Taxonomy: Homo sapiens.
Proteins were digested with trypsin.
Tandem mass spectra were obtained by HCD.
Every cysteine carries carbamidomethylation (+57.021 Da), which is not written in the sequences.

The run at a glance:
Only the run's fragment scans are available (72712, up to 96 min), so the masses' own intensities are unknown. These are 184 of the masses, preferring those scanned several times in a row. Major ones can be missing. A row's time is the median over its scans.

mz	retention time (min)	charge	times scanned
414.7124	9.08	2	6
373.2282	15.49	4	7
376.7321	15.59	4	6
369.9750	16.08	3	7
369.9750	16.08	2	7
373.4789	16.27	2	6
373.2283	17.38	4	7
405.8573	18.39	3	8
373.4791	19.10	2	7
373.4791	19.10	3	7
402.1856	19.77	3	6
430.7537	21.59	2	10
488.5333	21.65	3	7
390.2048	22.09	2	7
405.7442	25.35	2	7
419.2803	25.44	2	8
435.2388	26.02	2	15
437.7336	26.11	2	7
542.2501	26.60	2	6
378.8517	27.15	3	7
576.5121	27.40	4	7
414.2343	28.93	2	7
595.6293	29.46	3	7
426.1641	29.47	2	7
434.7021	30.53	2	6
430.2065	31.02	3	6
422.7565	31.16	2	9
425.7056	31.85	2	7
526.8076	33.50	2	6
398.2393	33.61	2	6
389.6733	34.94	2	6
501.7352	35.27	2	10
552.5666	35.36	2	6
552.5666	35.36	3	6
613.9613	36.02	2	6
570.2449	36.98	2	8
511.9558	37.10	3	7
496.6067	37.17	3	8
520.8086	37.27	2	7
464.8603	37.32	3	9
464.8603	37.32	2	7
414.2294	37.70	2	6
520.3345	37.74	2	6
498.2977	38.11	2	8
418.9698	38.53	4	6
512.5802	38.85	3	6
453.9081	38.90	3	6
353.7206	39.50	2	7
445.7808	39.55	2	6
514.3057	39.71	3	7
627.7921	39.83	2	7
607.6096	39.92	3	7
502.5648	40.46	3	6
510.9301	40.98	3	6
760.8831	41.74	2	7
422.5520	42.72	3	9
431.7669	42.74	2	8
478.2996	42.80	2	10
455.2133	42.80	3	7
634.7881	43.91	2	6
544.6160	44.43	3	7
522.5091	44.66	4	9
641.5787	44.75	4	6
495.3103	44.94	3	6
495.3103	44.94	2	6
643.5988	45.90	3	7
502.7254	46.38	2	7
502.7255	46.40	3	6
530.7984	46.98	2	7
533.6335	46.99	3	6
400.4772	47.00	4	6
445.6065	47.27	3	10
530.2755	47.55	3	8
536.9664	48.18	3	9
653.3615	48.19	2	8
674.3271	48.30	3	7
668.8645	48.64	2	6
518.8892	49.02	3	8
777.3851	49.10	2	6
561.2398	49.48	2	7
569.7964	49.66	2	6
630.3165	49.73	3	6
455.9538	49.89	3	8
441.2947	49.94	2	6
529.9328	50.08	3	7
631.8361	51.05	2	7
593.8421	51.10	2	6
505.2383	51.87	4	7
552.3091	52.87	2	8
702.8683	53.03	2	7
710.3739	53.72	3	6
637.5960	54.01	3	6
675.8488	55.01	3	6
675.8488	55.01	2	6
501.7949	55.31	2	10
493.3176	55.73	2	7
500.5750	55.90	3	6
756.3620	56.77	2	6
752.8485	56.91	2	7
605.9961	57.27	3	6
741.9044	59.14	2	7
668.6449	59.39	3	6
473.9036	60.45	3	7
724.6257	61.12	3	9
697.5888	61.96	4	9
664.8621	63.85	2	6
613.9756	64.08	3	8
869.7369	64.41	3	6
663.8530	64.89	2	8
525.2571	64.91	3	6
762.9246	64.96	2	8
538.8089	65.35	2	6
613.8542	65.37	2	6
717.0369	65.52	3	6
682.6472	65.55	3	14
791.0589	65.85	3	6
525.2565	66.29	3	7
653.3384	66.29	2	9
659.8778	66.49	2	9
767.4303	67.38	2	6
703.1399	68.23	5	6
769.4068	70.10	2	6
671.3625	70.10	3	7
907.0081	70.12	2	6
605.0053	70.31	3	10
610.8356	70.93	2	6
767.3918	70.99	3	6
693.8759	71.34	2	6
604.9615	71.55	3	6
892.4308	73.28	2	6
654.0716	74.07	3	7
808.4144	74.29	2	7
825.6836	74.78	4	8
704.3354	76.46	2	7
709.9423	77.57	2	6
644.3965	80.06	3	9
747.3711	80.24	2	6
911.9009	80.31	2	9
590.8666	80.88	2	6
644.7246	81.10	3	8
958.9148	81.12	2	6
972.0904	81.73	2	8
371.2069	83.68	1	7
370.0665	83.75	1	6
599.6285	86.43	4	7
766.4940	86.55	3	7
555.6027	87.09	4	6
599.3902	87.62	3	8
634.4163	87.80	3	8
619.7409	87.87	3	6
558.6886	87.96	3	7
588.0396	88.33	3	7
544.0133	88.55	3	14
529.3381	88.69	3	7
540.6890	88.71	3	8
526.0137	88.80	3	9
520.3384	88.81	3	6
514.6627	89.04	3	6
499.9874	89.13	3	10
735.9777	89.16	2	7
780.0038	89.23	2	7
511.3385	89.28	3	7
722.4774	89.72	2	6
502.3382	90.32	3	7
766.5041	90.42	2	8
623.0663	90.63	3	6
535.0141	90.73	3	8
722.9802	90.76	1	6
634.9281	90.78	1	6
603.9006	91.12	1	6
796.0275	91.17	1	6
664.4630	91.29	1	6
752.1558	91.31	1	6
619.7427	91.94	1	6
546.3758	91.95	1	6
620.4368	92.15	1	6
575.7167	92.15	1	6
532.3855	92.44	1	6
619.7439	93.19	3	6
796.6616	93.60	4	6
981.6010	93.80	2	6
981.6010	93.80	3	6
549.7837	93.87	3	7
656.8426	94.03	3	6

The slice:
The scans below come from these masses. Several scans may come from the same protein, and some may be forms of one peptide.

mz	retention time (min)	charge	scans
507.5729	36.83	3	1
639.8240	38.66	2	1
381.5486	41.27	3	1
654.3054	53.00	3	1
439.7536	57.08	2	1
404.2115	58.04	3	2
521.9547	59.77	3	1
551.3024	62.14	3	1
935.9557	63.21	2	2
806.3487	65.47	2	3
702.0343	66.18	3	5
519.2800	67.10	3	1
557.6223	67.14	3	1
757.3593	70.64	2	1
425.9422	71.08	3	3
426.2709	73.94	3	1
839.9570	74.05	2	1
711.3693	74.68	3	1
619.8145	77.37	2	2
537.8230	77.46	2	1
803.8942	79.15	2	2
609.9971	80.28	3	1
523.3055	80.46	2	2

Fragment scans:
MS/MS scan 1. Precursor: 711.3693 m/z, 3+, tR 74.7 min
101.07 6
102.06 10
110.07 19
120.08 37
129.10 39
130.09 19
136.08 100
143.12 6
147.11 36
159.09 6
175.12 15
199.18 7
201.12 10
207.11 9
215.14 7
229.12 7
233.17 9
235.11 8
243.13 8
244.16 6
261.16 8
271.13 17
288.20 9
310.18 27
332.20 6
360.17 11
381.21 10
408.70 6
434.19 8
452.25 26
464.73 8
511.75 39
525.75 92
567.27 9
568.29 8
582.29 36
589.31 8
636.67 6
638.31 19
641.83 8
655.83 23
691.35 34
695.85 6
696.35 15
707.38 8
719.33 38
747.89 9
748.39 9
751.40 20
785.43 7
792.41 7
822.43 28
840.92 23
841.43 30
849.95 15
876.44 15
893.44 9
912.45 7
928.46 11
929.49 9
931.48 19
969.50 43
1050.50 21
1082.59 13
Ion assignments: y1 +K = 147.11, y2 +Y = 310.18, y3 +A = 381.21, y4 +A = 452.25, y5 +D = 567.27, y6 +A = 638.31, y7 +I = 751.40, y8 +A = 822.43, y9 +F = 969.50, y10 +L = 1082.59, y13²⁺ +PPH = 707.38, y14²⁺ +R = 785.43, y15²⁺ +E = 849.95, y16²⁺ +Y = 931.48, b2 +[Formyl]-EL = 271.13, b3 +Y = 434.19, b5 +ER = 719.33, b5²⁺ = 360.17, b6²⁺ +P = 408.70, b8 +PH = 1050.50, b8²⁺ = 525.75, b9²⁺ +L = 582.29, b10²⁺ +F = 655.83, b11²⁺ +A = 691.35, b12²⁺ +I = 747.89, b14²⁺ +AD = 840.92, b15²⁺ +A = 876.44, y1-H2O = 129.10, y1-NH3 = 130.09, a2 = 243.13, internal AY-CO = 207.11, internal LF-CO = 233.17, internal AY = 235.11, internal LF = 261.16, internal LFA = 332.20, immonium E = 102.06, immonium H = 110.07, immonium F = 120.08, immonium Y = 136.08, b12²⁺+i = 748.39, b14²⁺+i = 841.43
Leading candidate: [Formyl]-ELYERPPHLFAIADAAYK
Match probability: 0.85
From: Unconventional myosin-Id (MYO1D, O94832)

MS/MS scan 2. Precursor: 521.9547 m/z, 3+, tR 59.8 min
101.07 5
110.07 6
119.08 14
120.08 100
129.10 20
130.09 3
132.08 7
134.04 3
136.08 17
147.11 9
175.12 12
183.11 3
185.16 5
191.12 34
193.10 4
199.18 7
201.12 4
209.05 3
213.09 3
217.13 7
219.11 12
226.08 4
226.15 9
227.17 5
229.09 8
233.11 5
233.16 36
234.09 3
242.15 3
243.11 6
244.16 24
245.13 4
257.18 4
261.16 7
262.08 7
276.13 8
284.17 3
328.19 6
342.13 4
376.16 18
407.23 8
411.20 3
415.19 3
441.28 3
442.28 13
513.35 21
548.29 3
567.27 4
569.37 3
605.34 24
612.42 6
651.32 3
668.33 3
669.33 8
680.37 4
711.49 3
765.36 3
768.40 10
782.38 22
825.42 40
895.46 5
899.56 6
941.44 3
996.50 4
Ion assignments: y1 +K = 147.11, y2 +H = 284.17, y5 +EQQ = 669.33, y6 +V = 768.40, y8 +DL = 996.50, y9²⁺ +V = 548.29, b2 +NQ = 243.11, y1-H2O = 129.10, y1-NH3 = 130.09, y5-H2O = 651.32, b2-NH3 = 226.08, immonium Q = 101.07, immonium H = 110.07
Leading candidate: NQIIVDLVEQQHK
Match probability: 0.90
From: Unconventional myosin-Id (MYO1D, O94832)

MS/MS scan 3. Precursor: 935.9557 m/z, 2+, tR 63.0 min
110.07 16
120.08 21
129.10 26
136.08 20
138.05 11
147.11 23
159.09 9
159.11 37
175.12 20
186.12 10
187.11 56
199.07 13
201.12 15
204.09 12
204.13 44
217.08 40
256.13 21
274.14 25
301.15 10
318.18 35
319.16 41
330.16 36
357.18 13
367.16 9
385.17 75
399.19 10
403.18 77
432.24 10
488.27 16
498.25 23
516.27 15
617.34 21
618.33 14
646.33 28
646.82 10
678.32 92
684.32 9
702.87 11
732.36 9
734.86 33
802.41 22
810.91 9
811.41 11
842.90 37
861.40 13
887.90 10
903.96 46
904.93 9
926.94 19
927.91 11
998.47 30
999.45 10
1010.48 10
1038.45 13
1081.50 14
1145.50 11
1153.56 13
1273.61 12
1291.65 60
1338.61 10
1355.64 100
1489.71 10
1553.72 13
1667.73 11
Ion assignments: y1 +K = 147.11, y2 +G = 204.13, y3 +N = 318.18, y5 +WL = 617.34, y6 +D = 732.36, y7 +Q[Deamidated] = 861.40, y8 +H = 998.47, y9 +M[Oxidation] = 1145.50, y11 +PI = 1355.64, y11²⁺ = 678.32, y12²⁺ +L = 734.86, y14²⁺ +SE = 842.90, b2 +SV = 187.11, b3 +S = 274.14, b4 +E = 403.18, b5 +L = 516.27, b13 = 1553.72, y1-H2O = 129.10, y2-H2O = 186.12, y3-NH3 = 301.15, y9-CH4SO = 1081.50, y11-NH3 = 1338.61, y14-CH4SO²⁺ = 810.91, b3-H2O = 256.13, b4-H2O = 385.17, b5-H2O = 498.25, a2 = 159.11, a5 = 488.27, precursor-H2O²⁺ = 926.94, internal SE-H2O = 199.07, internal SE = 217.08, internal SEL = 330.16, immonium H = 110.07, immonium W = 159.09, y14-CH4SO²⁺+i = 811.41
Leading candidate: SVSELPIM[Oxidation]HQ[Deamidated]DWLNGK
Match probability: 0.55
Lower-ranked matches: SVSELPIM[Oxidation]HQDWLN[Deamidated]GK (0.40)
Positional isomers that this scan does not fully resolve.

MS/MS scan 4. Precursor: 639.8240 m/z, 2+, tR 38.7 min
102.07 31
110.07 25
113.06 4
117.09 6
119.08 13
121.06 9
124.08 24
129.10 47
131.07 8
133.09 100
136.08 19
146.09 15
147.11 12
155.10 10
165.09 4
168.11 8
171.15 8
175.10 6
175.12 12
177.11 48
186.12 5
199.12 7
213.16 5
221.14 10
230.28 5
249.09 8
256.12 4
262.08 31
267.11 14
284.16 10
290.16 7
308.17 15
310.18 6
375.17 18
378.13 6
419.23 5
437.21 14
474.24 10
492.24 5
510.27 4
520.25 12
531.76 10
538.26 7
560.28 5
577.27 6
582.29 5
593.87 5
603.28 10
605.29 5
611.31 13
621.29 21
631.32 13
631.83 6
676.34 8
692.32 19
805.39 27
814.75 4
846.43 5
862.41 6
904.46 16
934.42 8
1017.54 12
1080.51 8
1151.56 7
Ion assignments: y1 +K = 147.11, y5 = 419.23, y7 +GE = 605.29, y8 +S = 692.32, y9 +I = 805.39, y10 +V = 904.46, y11 +I = 1017.54, b2 +TC = 262.08, b3 +I = 375.17, b4 +V = 474.24, y1-H2O = 129.10, y2-H2O = 186.12, precursor-NH3²⁺ = 631.32
Leading candidate: TCIVISGESGAGK
Match probability: 0.99
From: Unconventional myosin-Id (MYO1D, O94832) (or a close relative)

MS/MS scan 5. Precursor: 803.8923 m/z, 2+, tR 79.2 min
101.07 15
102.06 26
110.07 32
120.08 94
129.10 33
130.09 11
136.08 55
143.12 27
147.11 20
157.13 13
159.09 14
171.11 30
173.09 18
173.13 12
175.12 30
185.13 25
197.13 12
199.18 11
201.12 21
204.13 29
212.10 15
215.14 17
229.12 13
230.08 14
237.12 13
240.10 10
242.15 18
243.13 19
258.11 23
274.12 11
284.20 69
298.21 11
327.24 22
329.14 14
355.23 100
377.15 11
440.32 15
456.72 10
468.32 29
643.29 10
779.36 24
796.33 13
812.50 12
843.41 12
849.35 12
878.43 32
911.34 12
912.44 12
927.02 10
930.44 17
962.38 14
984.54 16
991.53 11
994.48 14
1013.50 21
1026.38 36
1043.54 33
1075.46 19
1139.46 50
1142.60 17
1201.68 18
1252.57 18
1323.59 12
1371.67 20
Ion assignments: y1 +K = 147.11, y2 +G = 204.13, y7 = 796.33, y9 +DD = 1026.38, y10 +L = 1139.46, y12 +AI = 1323.59, b2 +GI = 171.11, b3 +I = 284.20, b4 +A = 355.23, b5 +I = 468.32, y1-H2O = 129.10, y1-NH3 = 130.09, y9-CH4SO = 962.38, a2 = 143.12, a4 = 327.24, a5 = 440.32, internal IIA = 298.21
Leading candidate: GIIAILDDACM[Oxidation]N[Deamidated]VGK
Match probability: 0.90
From: Unconventional myosin-Id (MYO1D, O94832)

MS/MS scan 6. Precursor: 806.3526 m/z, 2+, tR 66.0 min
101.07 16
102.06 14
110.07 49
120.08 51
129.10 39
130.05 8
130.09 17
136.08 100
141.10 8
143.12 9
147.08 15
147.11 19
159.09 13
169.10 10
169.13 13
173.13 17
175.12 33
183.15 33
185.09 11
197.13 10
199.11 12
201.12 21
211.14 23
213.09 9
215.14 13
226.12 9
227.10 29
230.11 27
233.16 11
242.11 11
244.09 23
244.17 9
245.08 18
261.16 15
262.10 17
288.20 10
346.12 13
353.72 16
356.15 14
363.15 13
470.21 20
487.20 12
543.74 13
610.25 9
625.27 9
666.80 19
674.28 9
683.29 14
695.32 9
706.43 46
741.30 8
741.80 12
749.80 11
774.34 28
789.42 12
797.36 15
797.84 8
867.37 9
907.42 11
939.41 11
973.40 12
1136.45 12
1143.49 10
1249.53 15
Ion assignments: y2 +QD = 262.10, y3 +T = 363.15, y7 = 867.37, y9 +EF = 1143.49, y12²⁺ +PEE = 749.80, b2 +LP = 211.14, b8 = 939.41, b8²⁺ = 470.21, b9²⁺ +F = 543.74, b10 +Y = 1249.53, b10²⁺ = 625.27, y2-H2O = 244.09, y2-NH3 = 245.08, y3-NH3 = 346.12, y12-NH3²⁺ = 741.30, b11-H2O²⁺ = 666.80, a2 = 183.15, precursor-NH3²⁺ = 797.84, internal PE-CO = 199.11, internal PE = 227.10, internal TQ = 230.11, internal PEE = 356.15, immonium Q = 101.07, immonium E = 102.06, immonium H = 110.07, immonium F = 120.08, immonium Y = 136.08, y12-NH3²⁺+i = 741.80
Leading candidate: LPEEEFGHFYTQD
Match probability: 0.99
From: Protein flightless-1 homolog (FLII, Q13045)

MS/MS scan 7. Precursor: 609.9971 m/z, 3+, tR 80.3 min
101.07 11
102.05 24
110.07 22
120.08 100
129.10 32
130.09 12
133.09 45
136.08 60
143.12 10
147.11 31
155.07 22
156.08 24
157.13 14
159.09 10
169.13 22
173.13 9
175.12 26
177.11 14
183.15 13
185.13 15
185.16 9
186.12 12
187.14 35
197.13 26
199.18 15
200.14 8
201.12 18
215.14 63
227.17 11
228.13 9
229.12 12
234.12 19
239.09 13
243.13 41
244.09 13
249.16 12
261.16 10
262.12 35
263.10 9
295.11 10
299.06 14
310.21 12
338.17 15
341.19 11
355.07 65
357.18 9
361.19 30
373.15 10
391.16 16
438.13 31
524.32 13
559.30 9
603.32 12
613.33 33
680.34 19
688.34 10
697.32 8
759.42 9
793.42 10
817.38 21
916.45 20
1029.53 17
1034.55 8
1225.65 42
Ion assignments: y1 +K = 147.11, y3 +HG = 341.19, y5 +AF = 559.30, y6 +E = 688.34, y7 +E = 817.38, y8 +V = 916.45, y9 +L = 1029.53, y11 +PV = 1225.65, y11²⁺ = 613.33, y14²⁺ +NFV = 793.42, b2 +IE = 243.13, b3 +N = 357.18, b5 +FV = 603.32, y1-H2O = 129.10, y1-NH3 = 130.09, y2-H2O = 186.12, a2 = 215.14, internal PVL = 310.21, internal NFV = 361.19, internal ENF-H2O = 373.15, internal ENF = 391.16, immonium E = 102.05, immonium H = 110.07, immonium F = 120.08
Leading candidate: IENFVPVLVEEAFHGK
Match probability: 0.99
From: Protein flightless-1 homolog (FLII, Q13045)

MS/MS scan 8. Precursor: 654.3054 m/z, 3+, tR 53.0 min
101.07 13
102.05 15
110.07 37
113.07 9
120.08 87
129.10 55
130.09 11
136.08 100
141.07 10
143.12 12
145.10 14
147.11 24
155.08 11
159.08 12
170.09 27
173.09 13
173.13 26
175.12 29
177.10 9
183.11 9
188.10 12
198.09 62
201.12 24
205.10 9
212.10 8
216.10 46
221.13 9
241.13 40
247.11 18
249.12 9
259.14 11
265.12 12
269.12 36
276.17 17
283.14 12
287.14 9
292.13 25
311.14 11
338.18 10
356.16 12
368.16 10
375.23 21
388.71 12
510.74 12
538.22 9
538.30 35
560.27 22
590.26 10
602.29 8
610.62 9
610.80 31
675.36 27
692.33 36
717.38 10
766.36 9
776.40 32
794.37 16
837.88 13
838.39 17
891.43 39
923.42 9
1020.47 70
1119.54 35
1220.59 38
Ion assignments: y1 +R = 175.12, y2 +T = 276.17, y3 +V = 375.23, y4 +Y = 538.30, y5 +H = 675.36, y5²⁺ = 338.18, y6 +T = 776.40, y6²⁺ = 388.71, y7 +D = 891.43, y8 +E = 1020.47, y8²⁺ = 510.74, y9 +V = 1119.54, y9²⁺ = 560.27, y10 +T = 1220.59, y10²⁺ = 610.80, y11²⁺ +Y = 692.33, y13²⁺ +GF = 794.37, y14²⁺ +S = 837.88, b3 +GGT = 216.10, b4 +A = 287.14, y2-NH3 = 259.14, y10-NH3²⁺ = 602.29, b3-H2O = 198.09, b4-H2O = 269.12, b5-H2O = 356.16, b10-H2O = 923.42, a3 = 188.10, internal GT-H2O = 141.07, internal TA-CO = 145.10, internal TA-H2O = 155.08, internal GT = 159.08, internal TA = 173.09, internal TV-CO = 173.13, internal GF-CO = 177.10, internal TV-H2O = 183.11, internal TV = 201.12, internal GF = 205.10, internal YT-H2O = 247.11, internal YT = 265.12, internal FY-CO = 283.14, internal SGF = 292.13, internal FY = 311.14, internal GFY = 368.16, immonium E = 102.05, immonium H = 110.07, immonium F = 120.08, immonium Y = 136.08, y14²⁺+i = 838.39
Leading candidate: GGTASGFYTVEDTHYVTR
Match probability: 0.99
From: Protein flightless-1 homolog (FLII, Q13045)

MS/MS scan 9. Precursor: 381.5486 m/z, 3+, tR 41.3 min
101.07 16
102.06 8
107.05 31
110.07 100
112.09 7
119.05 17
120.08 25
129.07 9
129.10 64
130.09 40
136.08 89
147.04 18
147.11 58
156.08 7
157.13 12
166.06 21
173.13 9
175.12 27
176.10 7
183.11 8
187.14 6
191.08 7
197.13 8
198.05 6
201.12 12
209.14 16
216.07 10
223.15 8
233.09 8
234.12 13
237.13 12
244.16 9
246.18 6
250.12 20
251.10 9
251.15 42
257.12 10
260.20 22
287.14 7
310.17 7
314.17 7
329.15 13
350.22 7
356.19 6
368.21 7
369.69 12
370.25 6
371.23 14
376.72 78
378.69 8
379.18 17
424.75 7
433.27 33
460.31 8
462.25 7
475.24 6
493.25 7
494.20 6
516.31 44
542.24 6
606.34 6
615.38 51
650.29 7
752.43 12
Ion assignments: y1 +K = 147.11, y2 +L = 260.20, y5 +GAQ = 516.31, y6 +V = 615.38, y7 +H = 752.43, y7²⁺ = 376.72, y8²⁺ +I = 433.27, b5²⁺ = 314.17, y1-H2O = 129.10, y1-NH3 = 130.09, y3-H2O = 370.25, y3-NH3 = 371.23, y7-NH3²⁺ = 368.21, y8-NH3²⁺ = 424.75, a2 = 250.12, internal GA = 129.07, internal HV-CO = 209.14, internal IH-CO = 223.15, internal HV = 237.13, internal IH = 251.15, internal GAQ = 257.12, internal IHV = 350.22, internal VGAQ = 356.19, immonium Q = 101.07, immonium H = 110.07, immonium Y = 136.08
Leading candidate: NYIHVGAQLK
Match probability: 0.99
From: Unconventional myosin-Id (MYO1D, O94832)

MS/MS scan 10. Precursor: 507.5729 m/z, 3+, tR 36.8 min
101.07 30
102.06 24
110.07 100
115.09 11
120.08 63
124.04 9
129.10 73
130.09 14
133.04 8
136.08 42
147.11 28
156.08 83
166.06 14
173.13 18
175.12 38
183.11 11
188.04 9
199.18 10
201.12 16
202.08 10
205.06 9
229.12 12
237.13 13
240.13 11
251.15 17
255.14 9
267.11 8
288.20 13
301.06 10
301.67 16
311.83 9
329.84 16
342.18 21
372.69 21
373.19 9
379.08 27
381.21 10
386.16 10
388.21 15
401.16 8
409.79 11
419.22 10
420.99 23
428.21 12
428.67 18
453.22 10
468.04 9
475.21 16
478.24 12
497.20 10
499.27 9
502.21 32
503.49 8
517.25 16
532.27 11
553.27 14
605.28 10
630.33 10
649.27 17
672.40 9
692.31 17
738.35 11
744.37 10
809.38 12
Ion assignments: y1 +H = 156.08, y2 +V = 255.14, y3 +S = 342.18, y4 +C = 502.21, y5 +F = 649.27, b2 +IH = 251.15, b3 +H = 388.21, b4 +E = 517.25, b5 +L = 630.33, b6 +N = 744.37, b6²⁺ = 372.69, y2-H2O = 237.13, b7-NH3²⁺ = 428.21, immonium Q = 101.07, immonium E = 102.06, immonium H = 110.07, immonium F = 120.08, immonium C(cam) = 133.04
Leading candidate: IHHELNQFCSVH
Match probability: 0.99
From: Erlin-2 (ERLIN2, O94905)

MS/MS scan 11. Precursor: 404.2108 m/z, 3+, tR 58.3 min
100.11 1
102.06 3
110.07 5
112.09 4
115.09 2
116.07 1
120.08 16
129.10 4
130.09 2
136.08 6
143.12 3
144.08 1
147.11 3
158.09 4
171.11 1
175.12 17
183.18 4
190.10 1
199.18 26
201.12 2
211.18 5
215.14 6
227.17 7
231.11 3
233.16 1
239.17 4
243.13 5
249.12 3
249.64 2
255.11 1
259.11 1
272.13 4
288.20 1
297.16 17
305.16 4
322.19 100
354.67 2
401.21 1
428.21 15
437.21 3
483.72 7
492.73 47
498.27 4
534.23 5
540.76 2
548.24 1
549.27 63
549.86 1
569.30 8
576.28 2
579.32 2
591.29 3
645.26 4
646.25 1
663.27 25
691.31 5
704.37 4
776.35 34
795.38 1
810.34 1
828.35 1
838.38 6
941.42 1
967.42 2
Ion assignments: y1 +R = 175.12, y2 +F = 322.19, y3 +D = 437.21, y4²⁺ +R = 297.16, y5²⁺ +D = 354.67, y6²⁺ +F = 428.21, y7²⁺ +E = 492.73, y8²⁺ +L = 549.27, b2 +IL = 227.17, y1-NH3 = 158.09, y2-NH3 = 305.16, y4-NH3 = 576.28, y5-NH3 = 691.31, y6-NH3 = 838.38, y7-NH3 = 967.42, y7-H2O²⁺ = 483.72, y8-NH3²⁺ = 540.76, a2 = 199.18, internal LE-CO = 215.14, internal LE = 243.13, internal DR = 272.13, internal FDRD = 534.23, internal EFDR = 548.24, immonium E = 102.06, immonium R-NH3 = 112.09, immonium F = 120.08
Leading candidate: ILEFDRDFR
Match probability: 0.99
From: Unconventional myosin-Id (MYO1D, O94832)

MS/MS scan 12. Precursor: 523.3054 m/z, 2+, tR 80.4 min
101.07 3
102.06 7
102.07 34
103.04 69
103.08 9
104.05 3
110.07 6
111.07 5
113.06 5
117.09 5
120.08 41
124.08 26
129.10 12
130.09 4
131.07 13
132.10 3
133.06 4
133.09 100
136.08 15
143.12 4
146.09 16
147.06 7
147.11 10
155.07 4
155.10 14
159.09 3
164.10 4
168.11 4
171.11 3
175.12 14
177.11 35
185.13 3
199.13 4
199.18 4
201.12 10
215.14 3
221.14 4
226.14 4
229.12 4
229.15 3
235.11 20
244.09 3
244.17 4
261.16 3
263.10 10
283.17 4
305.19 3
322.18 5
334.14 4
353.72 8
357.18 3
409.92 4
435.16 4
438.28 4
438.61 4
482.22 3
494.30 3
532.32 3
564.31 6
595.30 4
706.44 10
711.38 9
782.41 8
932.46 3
Ion assignments: -
Leading candidate: none found

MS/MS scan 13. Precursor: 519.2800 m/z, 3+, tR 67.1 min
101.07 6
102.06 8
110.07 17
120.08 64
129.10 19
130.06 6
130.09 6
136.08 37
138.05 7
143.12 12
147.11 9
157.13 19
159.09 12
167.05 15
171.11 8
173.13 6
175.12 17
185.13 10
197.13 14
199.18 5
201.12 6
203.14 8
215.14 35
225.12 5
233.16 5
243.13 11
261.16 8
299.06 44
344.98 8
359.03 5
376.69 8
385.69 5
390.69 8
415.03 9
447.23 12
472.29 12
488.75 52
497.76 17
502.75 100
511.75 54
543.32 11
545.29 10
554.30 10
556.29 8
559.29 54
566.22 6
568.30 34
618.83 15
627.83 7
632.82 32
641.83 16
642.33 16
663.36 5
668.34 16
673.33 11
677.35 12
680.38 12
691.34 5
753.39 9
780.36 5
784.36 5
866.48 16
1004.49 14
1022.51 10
Ion assignments: y2 +IA = 203.14, b2 +EL = 243.13, b5 +YER = 691.34, b8 +PPH = 1022.51, b8²⁺ = 511.75, b9²⁺ +L = 568.30, b10²⁺ +F = 641.83, b11²⁺ +A = 677.35, y2-H2O = 185.13, b2-H2O = 225.12, b5-H2O = 673.33, b6-H2O²⁺ = 385.69, b8-H2O = 1004.49, b8-H2O²⁺ = 502.75, b9-H2O²⁺ = 559.29, b10-H2O²⁺ = 632.82, b11-H2O²⁺ = 668.34, a1 = 102.06, a2 = 215.14, internal LF-CO = 233.16, internal LF = 261.16, internal PPHLFA = 663.36, immonium H = 110.07, immonium F = 120.08, immonium Y = 136.08, b10²⁺+i = 642.33
Leading candidate: ELYERPPHLFAIA
Match probability: 0.99
From: Unconventional myosin-Id (MYO1D, O94832)

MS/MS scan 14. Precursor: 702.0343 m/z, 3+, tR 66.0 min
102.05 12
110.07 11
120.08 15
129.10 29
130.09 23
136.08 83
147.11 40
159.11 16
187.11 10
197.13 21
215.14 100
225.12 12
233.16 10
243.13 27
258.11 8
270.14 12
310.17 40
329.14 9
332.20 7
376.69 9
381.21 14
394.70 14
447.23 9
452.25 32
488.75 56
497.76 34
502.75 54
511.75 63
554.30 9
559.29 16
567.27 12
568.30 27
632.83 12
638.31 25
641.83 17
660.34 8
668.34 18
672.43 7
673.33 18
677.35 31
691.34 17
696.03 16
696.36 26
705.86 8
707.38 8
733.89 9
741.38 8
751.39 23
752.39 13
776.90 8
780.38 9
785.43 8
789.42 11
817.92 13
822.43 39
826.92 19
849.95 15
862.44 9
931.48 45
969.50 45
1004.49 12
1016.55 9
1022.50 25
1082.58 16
Relative to scan 1, the neutral mass is about 28.00 Da lighter. Shared peaks include scan 1's y7, y8, y9, y10, y13²⁺, y14²⁺, y15²⁺ and y16²⁺. Shifted by that mass, divided by the ion's charge: scan 1's b5 to 691.34, b6²⁺ to 394.70, b8 to 1022.50, b8²⁺ to 511.75, b9²⁺ to 568.30.
Ion assignments: y1 +K = 147.11, y2 +Y = 310.17, y3 +A = 381.21, y4 +A = 452.25, y5 +D = 567.27, y6 +A = 638.31, y7 +I = 751.39, y8 +A = 822.43, y9 +F = 969.50, y10 +L = 1082.58, y13²⁺ +PPH = 707.38, y14²⁺ +R = 785.43, y15²⁺ +E = 849.95, y16²⁺ +Y = 931.48, b2 +EL = 243.13, b5 +YER = 691.34, b6²⁺ +P = 394.70, b8 +PH = 1022.50, b8²⁺ = 511.75, b9²⁺ +L = 568.30, b10²⁺ +F = 641.83, b11²⁺ +A = 677.35, b12²⁺ +I = 733.89, b14²⁺ +AD = 826.92, b15²⁺ +A = 862.44, y1-H2O = 129.10, y1-NH3 = 130.09, b2-H2O = 225.12, b5-H2O = 673.33, b8-H2O = 1004.49, b8-H2O²⁺ = 502.75, b9-H2O²⁺ = 559.29, b10-H2O²⁺ = 632.83, b11-H2O²⁺ = 668.34, b14-H2O²⁺ = 817.92, a1 = 102.05, a2 = 215.14, precursor-H2O³⁺ = 696.03, precursor-NH3³⁺ = 696.36, internal ADA = 258.11, internal ADAA = 329.14, internal LFA = 332.20, immonium H = 110.07, immonium F = 120.08, immonium Y = 136.08
Leading candidate: ELYERPPHLFAIADAAYK
Match probability: 0.99
From: Unconventional myosin-Id (MYO1D, O94832)

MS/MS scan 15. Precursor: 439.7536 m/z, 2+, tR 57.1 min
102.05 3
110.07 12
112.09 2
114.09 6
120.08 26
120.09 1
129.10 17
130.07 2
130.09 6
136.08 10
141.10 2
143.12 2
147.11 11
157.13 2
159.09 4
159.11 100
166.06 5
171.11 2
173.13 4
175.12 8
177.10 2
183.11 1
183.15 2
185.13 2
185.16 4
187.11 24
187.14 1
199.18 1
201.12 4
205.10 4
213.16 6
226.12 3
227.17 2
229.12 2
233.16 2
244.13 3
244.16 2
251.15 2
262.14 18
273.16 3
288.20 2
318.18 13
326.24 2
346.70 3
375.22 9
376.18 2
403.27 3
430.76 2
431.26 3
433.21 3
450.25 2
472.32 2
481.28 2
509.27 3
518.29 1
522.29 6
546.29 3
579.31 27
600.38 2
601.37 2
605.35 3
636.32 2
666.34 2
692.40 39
Ion assignments: y1 +K = 147.11, y2 +D = 262.14, y3 +I = 375.22, y4 +F = 522.29, y5 +G = 579.31, y6 +I = 692.40, y6²⁺ = 346.70, b2 +SV = 187.11, y1-H2O = 129.10, y1-NH3 = 130.09, y2-H2O = 244.13, a2 = 159.11, internal IG-CO = 143.12, internal IG = 171.11, internal GF-CO = 177.10, internal VI-CO = 185.16, internal ID-CO = 201.12, internal GF = 205.10, internal VI = 213.16, internal ID = 229.12, internal IGF = 318.18, internal FID = 376.18, internal GFID = 433.21, immonium F = 120.08
Leading candidate: SVIGFIDK
Match probability: 0.99
From: Unconventional myosin-Id (MYO1D, O94832)

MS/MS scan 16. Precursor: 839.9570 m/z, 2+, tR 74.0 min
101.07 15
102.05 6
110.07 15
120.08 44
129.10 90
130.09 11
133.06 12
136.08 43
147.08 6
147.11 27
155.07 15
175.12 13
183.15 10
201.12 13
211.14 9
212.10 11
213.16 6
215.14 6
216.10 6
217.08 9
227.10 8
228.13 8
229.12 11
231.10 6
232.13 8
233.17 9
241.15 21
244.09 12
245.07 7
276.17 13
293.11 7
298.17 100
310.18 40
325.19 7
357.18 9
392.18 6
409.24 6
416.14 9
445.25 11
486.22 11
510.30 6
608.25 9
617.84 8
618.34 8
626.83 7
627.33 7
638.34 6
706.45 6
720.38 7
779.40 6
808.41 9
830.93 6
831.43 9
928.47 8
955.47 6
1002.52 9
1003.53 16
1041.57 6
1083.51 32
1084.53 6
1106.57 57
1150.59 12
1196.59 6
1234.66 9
Ion assignments: y1 +K = 147.11, y2 +Y = 310.18, y3 +V = 409.24, y4 +T = 510.30, y5 +Q = 638.34, y9 = 1106.57, y10 +K = 1234.66, y10²⁺ = 617.84, b2 +[Formyl]-VI = 241.15, b3 +G = 298.17, b4 +F = 445.25, b8 = 928.47, b9 +I = 1041.57, y1-H2O = 129.10, y1-NH3 = 130.09, b11-H2O²⁺ = 626.83, a2 = 213.16, internal TV = 201.12, internal PE = 227.10, internal FK = 276.17, immonium Q = 101.07, immonium E = 102.05, immonium F = 120.08, immonium Y = 136.08, y10²⁺+i = 618.34, b11-H2O²⁺+i = 627.33
Leading candidate: [Formyl]-VIGFKPEEIQTVYK
Match probability: 0.85
From: Unconventional myosin-Id (MYO1D, O94832)

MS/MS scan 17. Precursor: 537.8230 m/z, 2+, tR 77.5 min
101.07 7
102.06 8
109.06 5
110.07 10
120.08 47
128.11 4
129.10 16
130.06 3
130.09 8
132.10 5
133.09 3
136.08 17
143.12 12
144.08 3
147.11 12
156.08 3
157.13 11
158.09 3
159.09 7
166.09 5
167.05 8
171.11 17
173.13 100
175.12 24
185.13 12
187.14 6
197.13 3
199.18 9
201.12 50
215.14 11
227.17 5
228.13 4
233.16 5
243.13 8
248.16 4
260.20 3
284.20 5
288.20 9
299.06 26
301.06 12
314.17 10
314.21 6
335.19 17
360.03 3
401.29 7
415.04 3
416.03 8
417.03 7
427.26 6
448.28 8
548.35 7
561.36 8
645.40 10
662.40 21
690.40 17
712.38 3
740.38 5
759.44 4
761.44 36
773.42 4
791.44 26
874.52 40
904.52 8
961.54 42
Ion assignments: y1 +K = 147.11, y2 +T = 248.16, y3 +S = 335.19, y4 +L = 448.28, y5 +L = 561.36, y6 +E = 690.40, y7 +A = 761.44, y8 +I = 874.52, b2 +SI = 201.12, b3 +I = 314.21, y1-H2O = 129.10, y1-NH3 = 130.09, a2 = 173.13, internal IAE = 314.17, internal IIAE = 427.26, immonium E = 102.06
Leading candidate: SIIAELLSTK
Match probability: 0.99
From: Unconventional myosin-Id (MYO1D, O94832)

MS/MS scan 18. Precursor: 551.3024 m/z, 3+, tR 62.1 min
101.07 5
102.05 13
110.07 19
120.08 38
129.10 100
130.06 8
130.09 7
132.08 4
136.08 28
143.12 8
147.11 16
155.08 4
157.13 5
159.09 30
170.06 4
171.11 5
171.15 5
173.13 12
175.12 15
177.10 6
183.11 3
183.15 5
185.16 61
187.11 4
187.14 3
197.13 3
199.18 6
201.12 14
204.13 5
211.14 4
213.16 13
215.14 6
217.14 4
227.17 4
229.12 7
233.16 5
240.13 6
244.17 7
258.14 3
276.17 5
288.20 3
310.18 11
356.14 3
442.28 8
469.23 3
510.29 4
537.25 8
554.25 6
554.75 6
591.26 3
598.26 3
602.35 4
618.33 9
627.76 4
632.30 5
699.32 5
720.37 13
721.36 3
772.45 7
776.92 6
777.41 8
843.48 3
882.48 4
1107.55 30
Relative to scan 16, the neutral mass is about 27.01 Da lighter. The peaks in common include that scan's y1, y2 and y4.
Ion assignments: y1 +K = 147.11, y2 +Y = 310.18, y4 +TV = 510.29, y9 = 1107.55, y10²⁺ +K = 618.33, y12²⁺ +GF = 720.37, y13²⁺ +I = 776.92, b2 +VI = 213.16, y1-H2O = 129.10, y1-NH3 = 130.09, b8-H2O = 882.48, a2 = 185.16, internal PEE = 356.14, internal PEEI = 469.23, immonium E = 102.05, immonium F = 120.08, immonium Y = 136.08
Leading candidate: VIGFKPEEIQ[Deamidated]TVYK
Match probability: 0.95
From: Unconventional myosin-Id (MYO1D, O94832)

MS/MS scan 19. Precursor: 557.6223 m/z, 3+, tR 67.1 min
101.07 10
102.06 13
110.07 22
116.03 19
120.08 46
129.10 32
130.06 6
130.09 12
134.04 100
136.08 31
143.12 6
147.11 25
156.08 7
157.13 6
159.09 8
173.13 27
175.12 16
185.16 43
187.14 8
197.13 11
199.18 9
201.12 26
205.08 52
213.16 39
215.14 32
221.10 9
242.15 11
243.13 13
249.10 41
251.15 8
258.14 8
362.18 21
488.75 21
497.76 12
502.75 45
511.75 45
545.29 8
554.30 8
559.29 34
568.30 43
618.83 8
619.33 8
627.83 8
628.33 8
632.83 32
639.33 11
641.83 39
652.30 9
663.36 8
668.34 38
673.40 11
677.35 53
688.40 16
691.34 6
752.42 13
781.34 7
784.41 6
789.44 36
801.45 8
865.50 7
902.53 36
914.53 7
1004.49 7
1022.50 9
Compared with scan 13, the neutral mass is about 115.03 Da heavier. The peaks in common include that scan's b2, b5, b8, b8²⁺, b9²⁺, b10²⁺ and b11²⁺.
Ion assignments: y1 +D = 134.04, y2 +A = 205.08, b2 +EL = 243.13, b5 +YER = 691.34, b8 +PPH = 1022.50, b8²⁺ = 511.75, b9²⁺ +L = 568.30, b10²⁺ +F = 641.83, b11²⁺ +A = 677.35, y1-H2O = 116.03, b8-H2O = 1004.49, b8-H2O²⁺ = 502.75, b9-H2O²⁺ = 559.29, b10-H2O²⁺ = 632.83, b11-H2O²⁺ = 668.34, a1 = 102.06, a2 = 215.14, internal HL = 251.15, internal PPHLFA = 663.36, immonium H = 110.07, immonium F = 120.08, immonium Y = 136.08
Leading candidate: ELYERPPHLFAIAD
Match probability: 0.99
From: Unconventional myosin-Id (MYO1D, O94832)

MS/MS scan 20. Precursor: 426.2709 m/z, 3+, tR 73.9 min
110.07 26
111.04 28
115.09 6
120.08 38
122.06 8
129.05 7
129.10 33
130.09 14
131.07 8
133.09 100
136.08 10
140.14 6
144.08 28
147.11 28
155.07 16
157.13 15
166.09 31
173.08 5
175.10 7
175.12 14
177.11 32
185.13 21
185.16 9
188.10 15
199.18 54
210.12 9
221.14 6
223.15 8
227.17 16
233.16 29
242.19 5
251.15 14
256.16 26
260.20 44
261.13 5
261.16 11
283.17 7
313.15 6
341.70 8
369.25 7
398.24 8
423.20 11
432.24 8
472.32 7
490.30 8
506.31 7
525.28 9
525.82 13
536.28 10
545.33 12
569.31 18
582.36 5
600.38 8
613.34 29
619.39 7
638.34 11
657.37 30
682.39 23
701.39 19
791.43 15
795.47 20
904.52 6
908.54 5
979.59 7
Ion assignments: y1 +K = 147.11, y2 +L = 260.20, y4 +GN[Deamidated] = 432.24, y5 +L = 545.33, y6 +H = 682.39, y6²⁺ = 341.70, y7 +L = 795.47, y7²⁺ = 398.24, y9 +AI = 979.59, y9²⁺ = 490.30, y10²⁺ +A = 525.82, y11²⁺ +L = 582.36, b2 +IL = 227.17, b4 +AA = 369.25, y1-H2O = 129.10, y1-NH3 = 130.09, y2-H2O = 242.19, a2 = 199.18, internal LAA = 256.16, internal HLGN[Deamidated] = 423.20, immonium H = 110.07
Leading candidate: ILAAILHLGN[Deamidated]LK
Match probability: 0.99
From: Unconventional myosin-Id (MYO1D, O94832)

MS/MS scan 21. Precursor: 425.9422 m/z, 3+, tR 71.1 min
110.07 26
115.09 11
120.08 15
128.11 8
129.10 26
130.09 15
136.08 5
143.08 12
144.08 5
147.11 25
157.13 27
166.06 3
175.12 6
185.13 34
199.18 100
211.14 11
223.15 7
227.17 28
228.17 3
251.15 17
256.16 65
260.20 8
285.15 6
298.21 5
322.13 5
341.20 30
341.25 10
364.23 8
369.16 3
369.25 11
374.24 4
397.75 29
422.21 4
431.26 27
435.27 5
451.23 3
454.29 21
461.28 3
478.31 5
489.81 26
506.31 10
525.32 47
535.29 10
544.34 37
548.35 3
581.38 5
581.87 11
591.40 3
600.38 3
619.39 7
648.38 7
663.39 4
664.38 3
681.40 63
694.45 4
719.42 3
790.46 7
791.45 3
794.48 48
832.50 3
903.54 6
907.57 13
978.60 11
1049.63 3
Compared with scan 20, the neutral mass is about 0.99 Da lighter. The peaks in common include scan 20's b2, b4, y1 and y2. Shifted by that mass, divided by the ion's charge: scan 20's y4 to 431.26, y5 to 544.34, y6 to 681.40, y6²⁺ to 341.20, y7 to 794.48.
Ion assignments: y1 +K = 147.11, y2 +L = 260.20, y3 +N = 374.24, y4 +G = 431.26, y5 +L = 544.34, y6 +H = 681.40, y6²⁺ = 341.20, y7 +L = 794.48, y7²⁺ = 397.75, y8 +I = 907.57, y8²⁺ = 454.29, y9 +A = 978.60, y9²⁺ = 489.81, y10²⁺ +A = 525.32, y11²⁺ +L = 581.87, b2 +IL = 227.17, b3 +A = 298.21, b4 +A = 369.25, y1-H2O = 129.10, y1-NH3 = 130.09, y6-NH3 = 664.38, a2 = 199.18, a4 = 341.25, internal AA-CO = 115.09, internal AA = 143.08, internal LA-CO = 157.13, internal LA = 185.13, internal LH-CO = 223.15, internal LH = 251.15, internal LAA = 256.16, internal LGN = 285.15, internal ILH = 364.23, internal HLGN = 422.21, internal AILH = 435.27, immonium H = 110.07
Leading candidate: ILAAILHLGNLK
Match probability: 0.99
From: Unconventional myosin-Id (MYO1D, O94832)

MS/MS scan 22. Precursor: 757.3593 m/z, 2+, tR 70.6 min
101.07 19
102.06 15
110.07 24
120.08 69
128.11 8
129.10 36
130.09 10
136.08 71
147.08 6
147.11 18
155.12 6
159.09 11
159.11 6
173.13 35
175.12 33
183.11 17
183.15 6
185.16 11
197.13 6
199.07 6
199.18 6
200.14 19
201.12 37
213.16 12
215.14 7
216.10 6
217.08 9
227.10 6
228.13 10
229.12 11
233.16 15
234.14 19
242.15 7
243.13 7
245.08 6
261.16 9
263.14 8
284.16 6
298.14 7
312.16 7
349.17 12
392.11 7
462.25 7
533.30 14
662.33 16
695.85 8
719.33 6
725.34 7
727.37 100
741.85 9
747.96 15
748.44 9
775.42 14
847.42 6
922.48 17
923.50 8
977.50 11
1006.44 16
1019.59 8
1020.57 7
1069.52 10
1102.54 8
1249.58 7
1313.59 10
Ion assignments: y1 +K = 147.11, y2 +S = 234.14, y3 +N[Deamidated] = 349.17, y4 +L = 462.25, y5 +A = 533.30, y6 +E = 662.33, y7 +L = 775.42, y8 +F = 922.48, y9 +M[Oxidation] = 1069.52, y11 +DE = 1313.59, b2 +VT = 201.12, y1-H2O = 129.10, y1-NH3 = 130.09, y11-CH4SO = 1249.58, b2-H2O = 183.11, b3-H2O = 298.14, a2 = 173.13, internal DEM[Oxidation] = 392.11, immonium E = 102.06, immonium F = 120.08
Leading candidate: VTDEM[Oxidation]FLEALN[Deamidated]SK
Match probability: 0.99
From: Unconventional myosin-Id (MYO1D, O94832)

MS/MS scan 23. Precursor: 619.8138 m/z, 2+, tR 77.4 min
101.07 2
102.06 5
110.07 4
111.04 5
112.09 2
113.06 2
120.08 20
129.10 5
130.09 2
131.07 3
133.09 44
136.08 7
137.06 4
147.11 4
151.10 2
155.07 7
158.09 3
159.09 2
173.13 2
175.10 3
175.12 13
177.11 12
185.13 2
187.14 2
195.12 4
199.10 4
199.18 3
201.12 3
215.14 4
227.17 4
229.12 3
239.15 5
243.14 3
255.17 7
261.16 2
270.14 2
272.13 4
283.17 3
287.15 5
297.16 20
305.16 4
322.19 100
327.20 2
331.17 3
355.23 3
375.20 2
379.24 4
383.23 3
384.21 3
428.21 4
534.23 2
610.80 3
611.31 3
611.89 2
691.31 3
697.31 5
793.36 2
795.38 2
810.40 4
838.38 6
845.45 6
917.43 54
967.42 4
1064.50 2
Compared with scan 11, this peptide measures about 28.00 Da heavier. Shared peaks include that scan's y1, y2, y4²⁺ and y6²⁺. Shifted by that mass: that scan's b2 to 255.17.
Ion assignments: y1 +R = 175.12, y2 +F = 322.19, y4²⁺ +RD = 297.16, y6²⁺ +FD = 428.21, b2 +[Formyl]-IL = 255.17, b3 +E = 384.21, b7 = 917.43, b8 +F = 1064.50, y1-NH3 = 158.09, y2-NH3 = 305.16, y5-NH3 = 691.31, y6-NH3 = 838.38, y7-NH3 = 967.42, a2 = 227.17, internal DR = 272.13, internal FDRD = 534.23, immonium E = 102.06, immonium R-NH3 = 112.09, immonium F = 120.08
Leading candidate: [Formyl]-ILEFDRDFR
Match probability: 0.90
From: Unconventional myosin-Id (MYO1D, O94832)

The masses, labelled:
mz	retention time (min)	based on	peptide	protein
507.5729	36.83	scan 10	IHHELNQFCSVH	ERLIN2
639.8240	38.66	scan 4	TCIVISGESGAGK	MYO1D (or a close relative)
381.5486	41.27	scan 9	NYIHVGAQLK	MYO1D
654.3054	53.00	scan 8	GGTASGFYTVEDTHYVTR	FLII
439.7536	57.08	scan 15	SVIGFIDK	MYO1D
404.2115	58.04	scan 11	ILEFDRDFR	MYO1D
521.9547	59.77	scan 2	NQIIVDLVEQQHK	MYO1D
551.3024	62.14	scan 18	VIGFKPEEIQ[Deamidated]TVYK	MYO1D
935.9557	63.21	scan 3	SVSELPIM[Oxidation]HQ[Deamidated]DWLNGK (site uncertain)	-
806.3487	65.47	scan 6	LPEEEFGHFYTQD	FLII
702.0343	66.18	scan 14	ELYERPPHLFAIADAAYK	MYO1D
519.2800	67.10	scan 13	ELYERPPHLFAIA	MYO1D
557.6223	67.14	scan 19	ELYERPPHLFAIAD	MYO1D
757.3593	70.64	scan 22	VTDEM[Oxidation]FLEALN[Deamidated]SK	MYO1D
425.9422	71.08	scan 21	ILAAILHLGNLK	MYO1D
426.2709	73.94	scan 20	ILAAILHLGN[Deamidated]LK	MYO1D
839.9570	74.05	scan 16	[Formyl]-VIGFKPEEIQTVYK	MYO1D
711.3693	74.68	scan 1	[Formyl]-ELYERPPHLFAIADAAYK	MYO1D
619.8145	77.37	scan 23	[Formyl]-ILEFDRDFR	MYO1D
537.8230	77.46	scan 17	SIIAELLSTK	MYO1D
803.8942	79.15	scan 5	GIIAILDDACM[Oxidation]N[Deamidated]VGK	MYO1D
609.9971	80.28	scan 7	IENFVPVLVEEAFHGK	FLII
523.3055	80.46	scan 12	unassigned	-

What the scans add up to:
- Scans 1, 2, 4, 5, 9, 11, 13, 14, 15, 16, 17, 18, 19, 20, 21, 22 and 23: 13 peptides of Unconventional myosin-Id (MYO1D, O94832). These scans cover residues 70-87, 96-108, 229-238, 256-281, 298-307, 438-478, 496-504 and 515-522 of its 1006 residues. 1 of the peptides could also come from a close relative.
- Scans 6, 7 and 8: 3 peptides of Protein flightless-1 homolog (FLII, Q13045). These scans cover residues 506-521, 603-620 and 920-932 of its 1269 residues.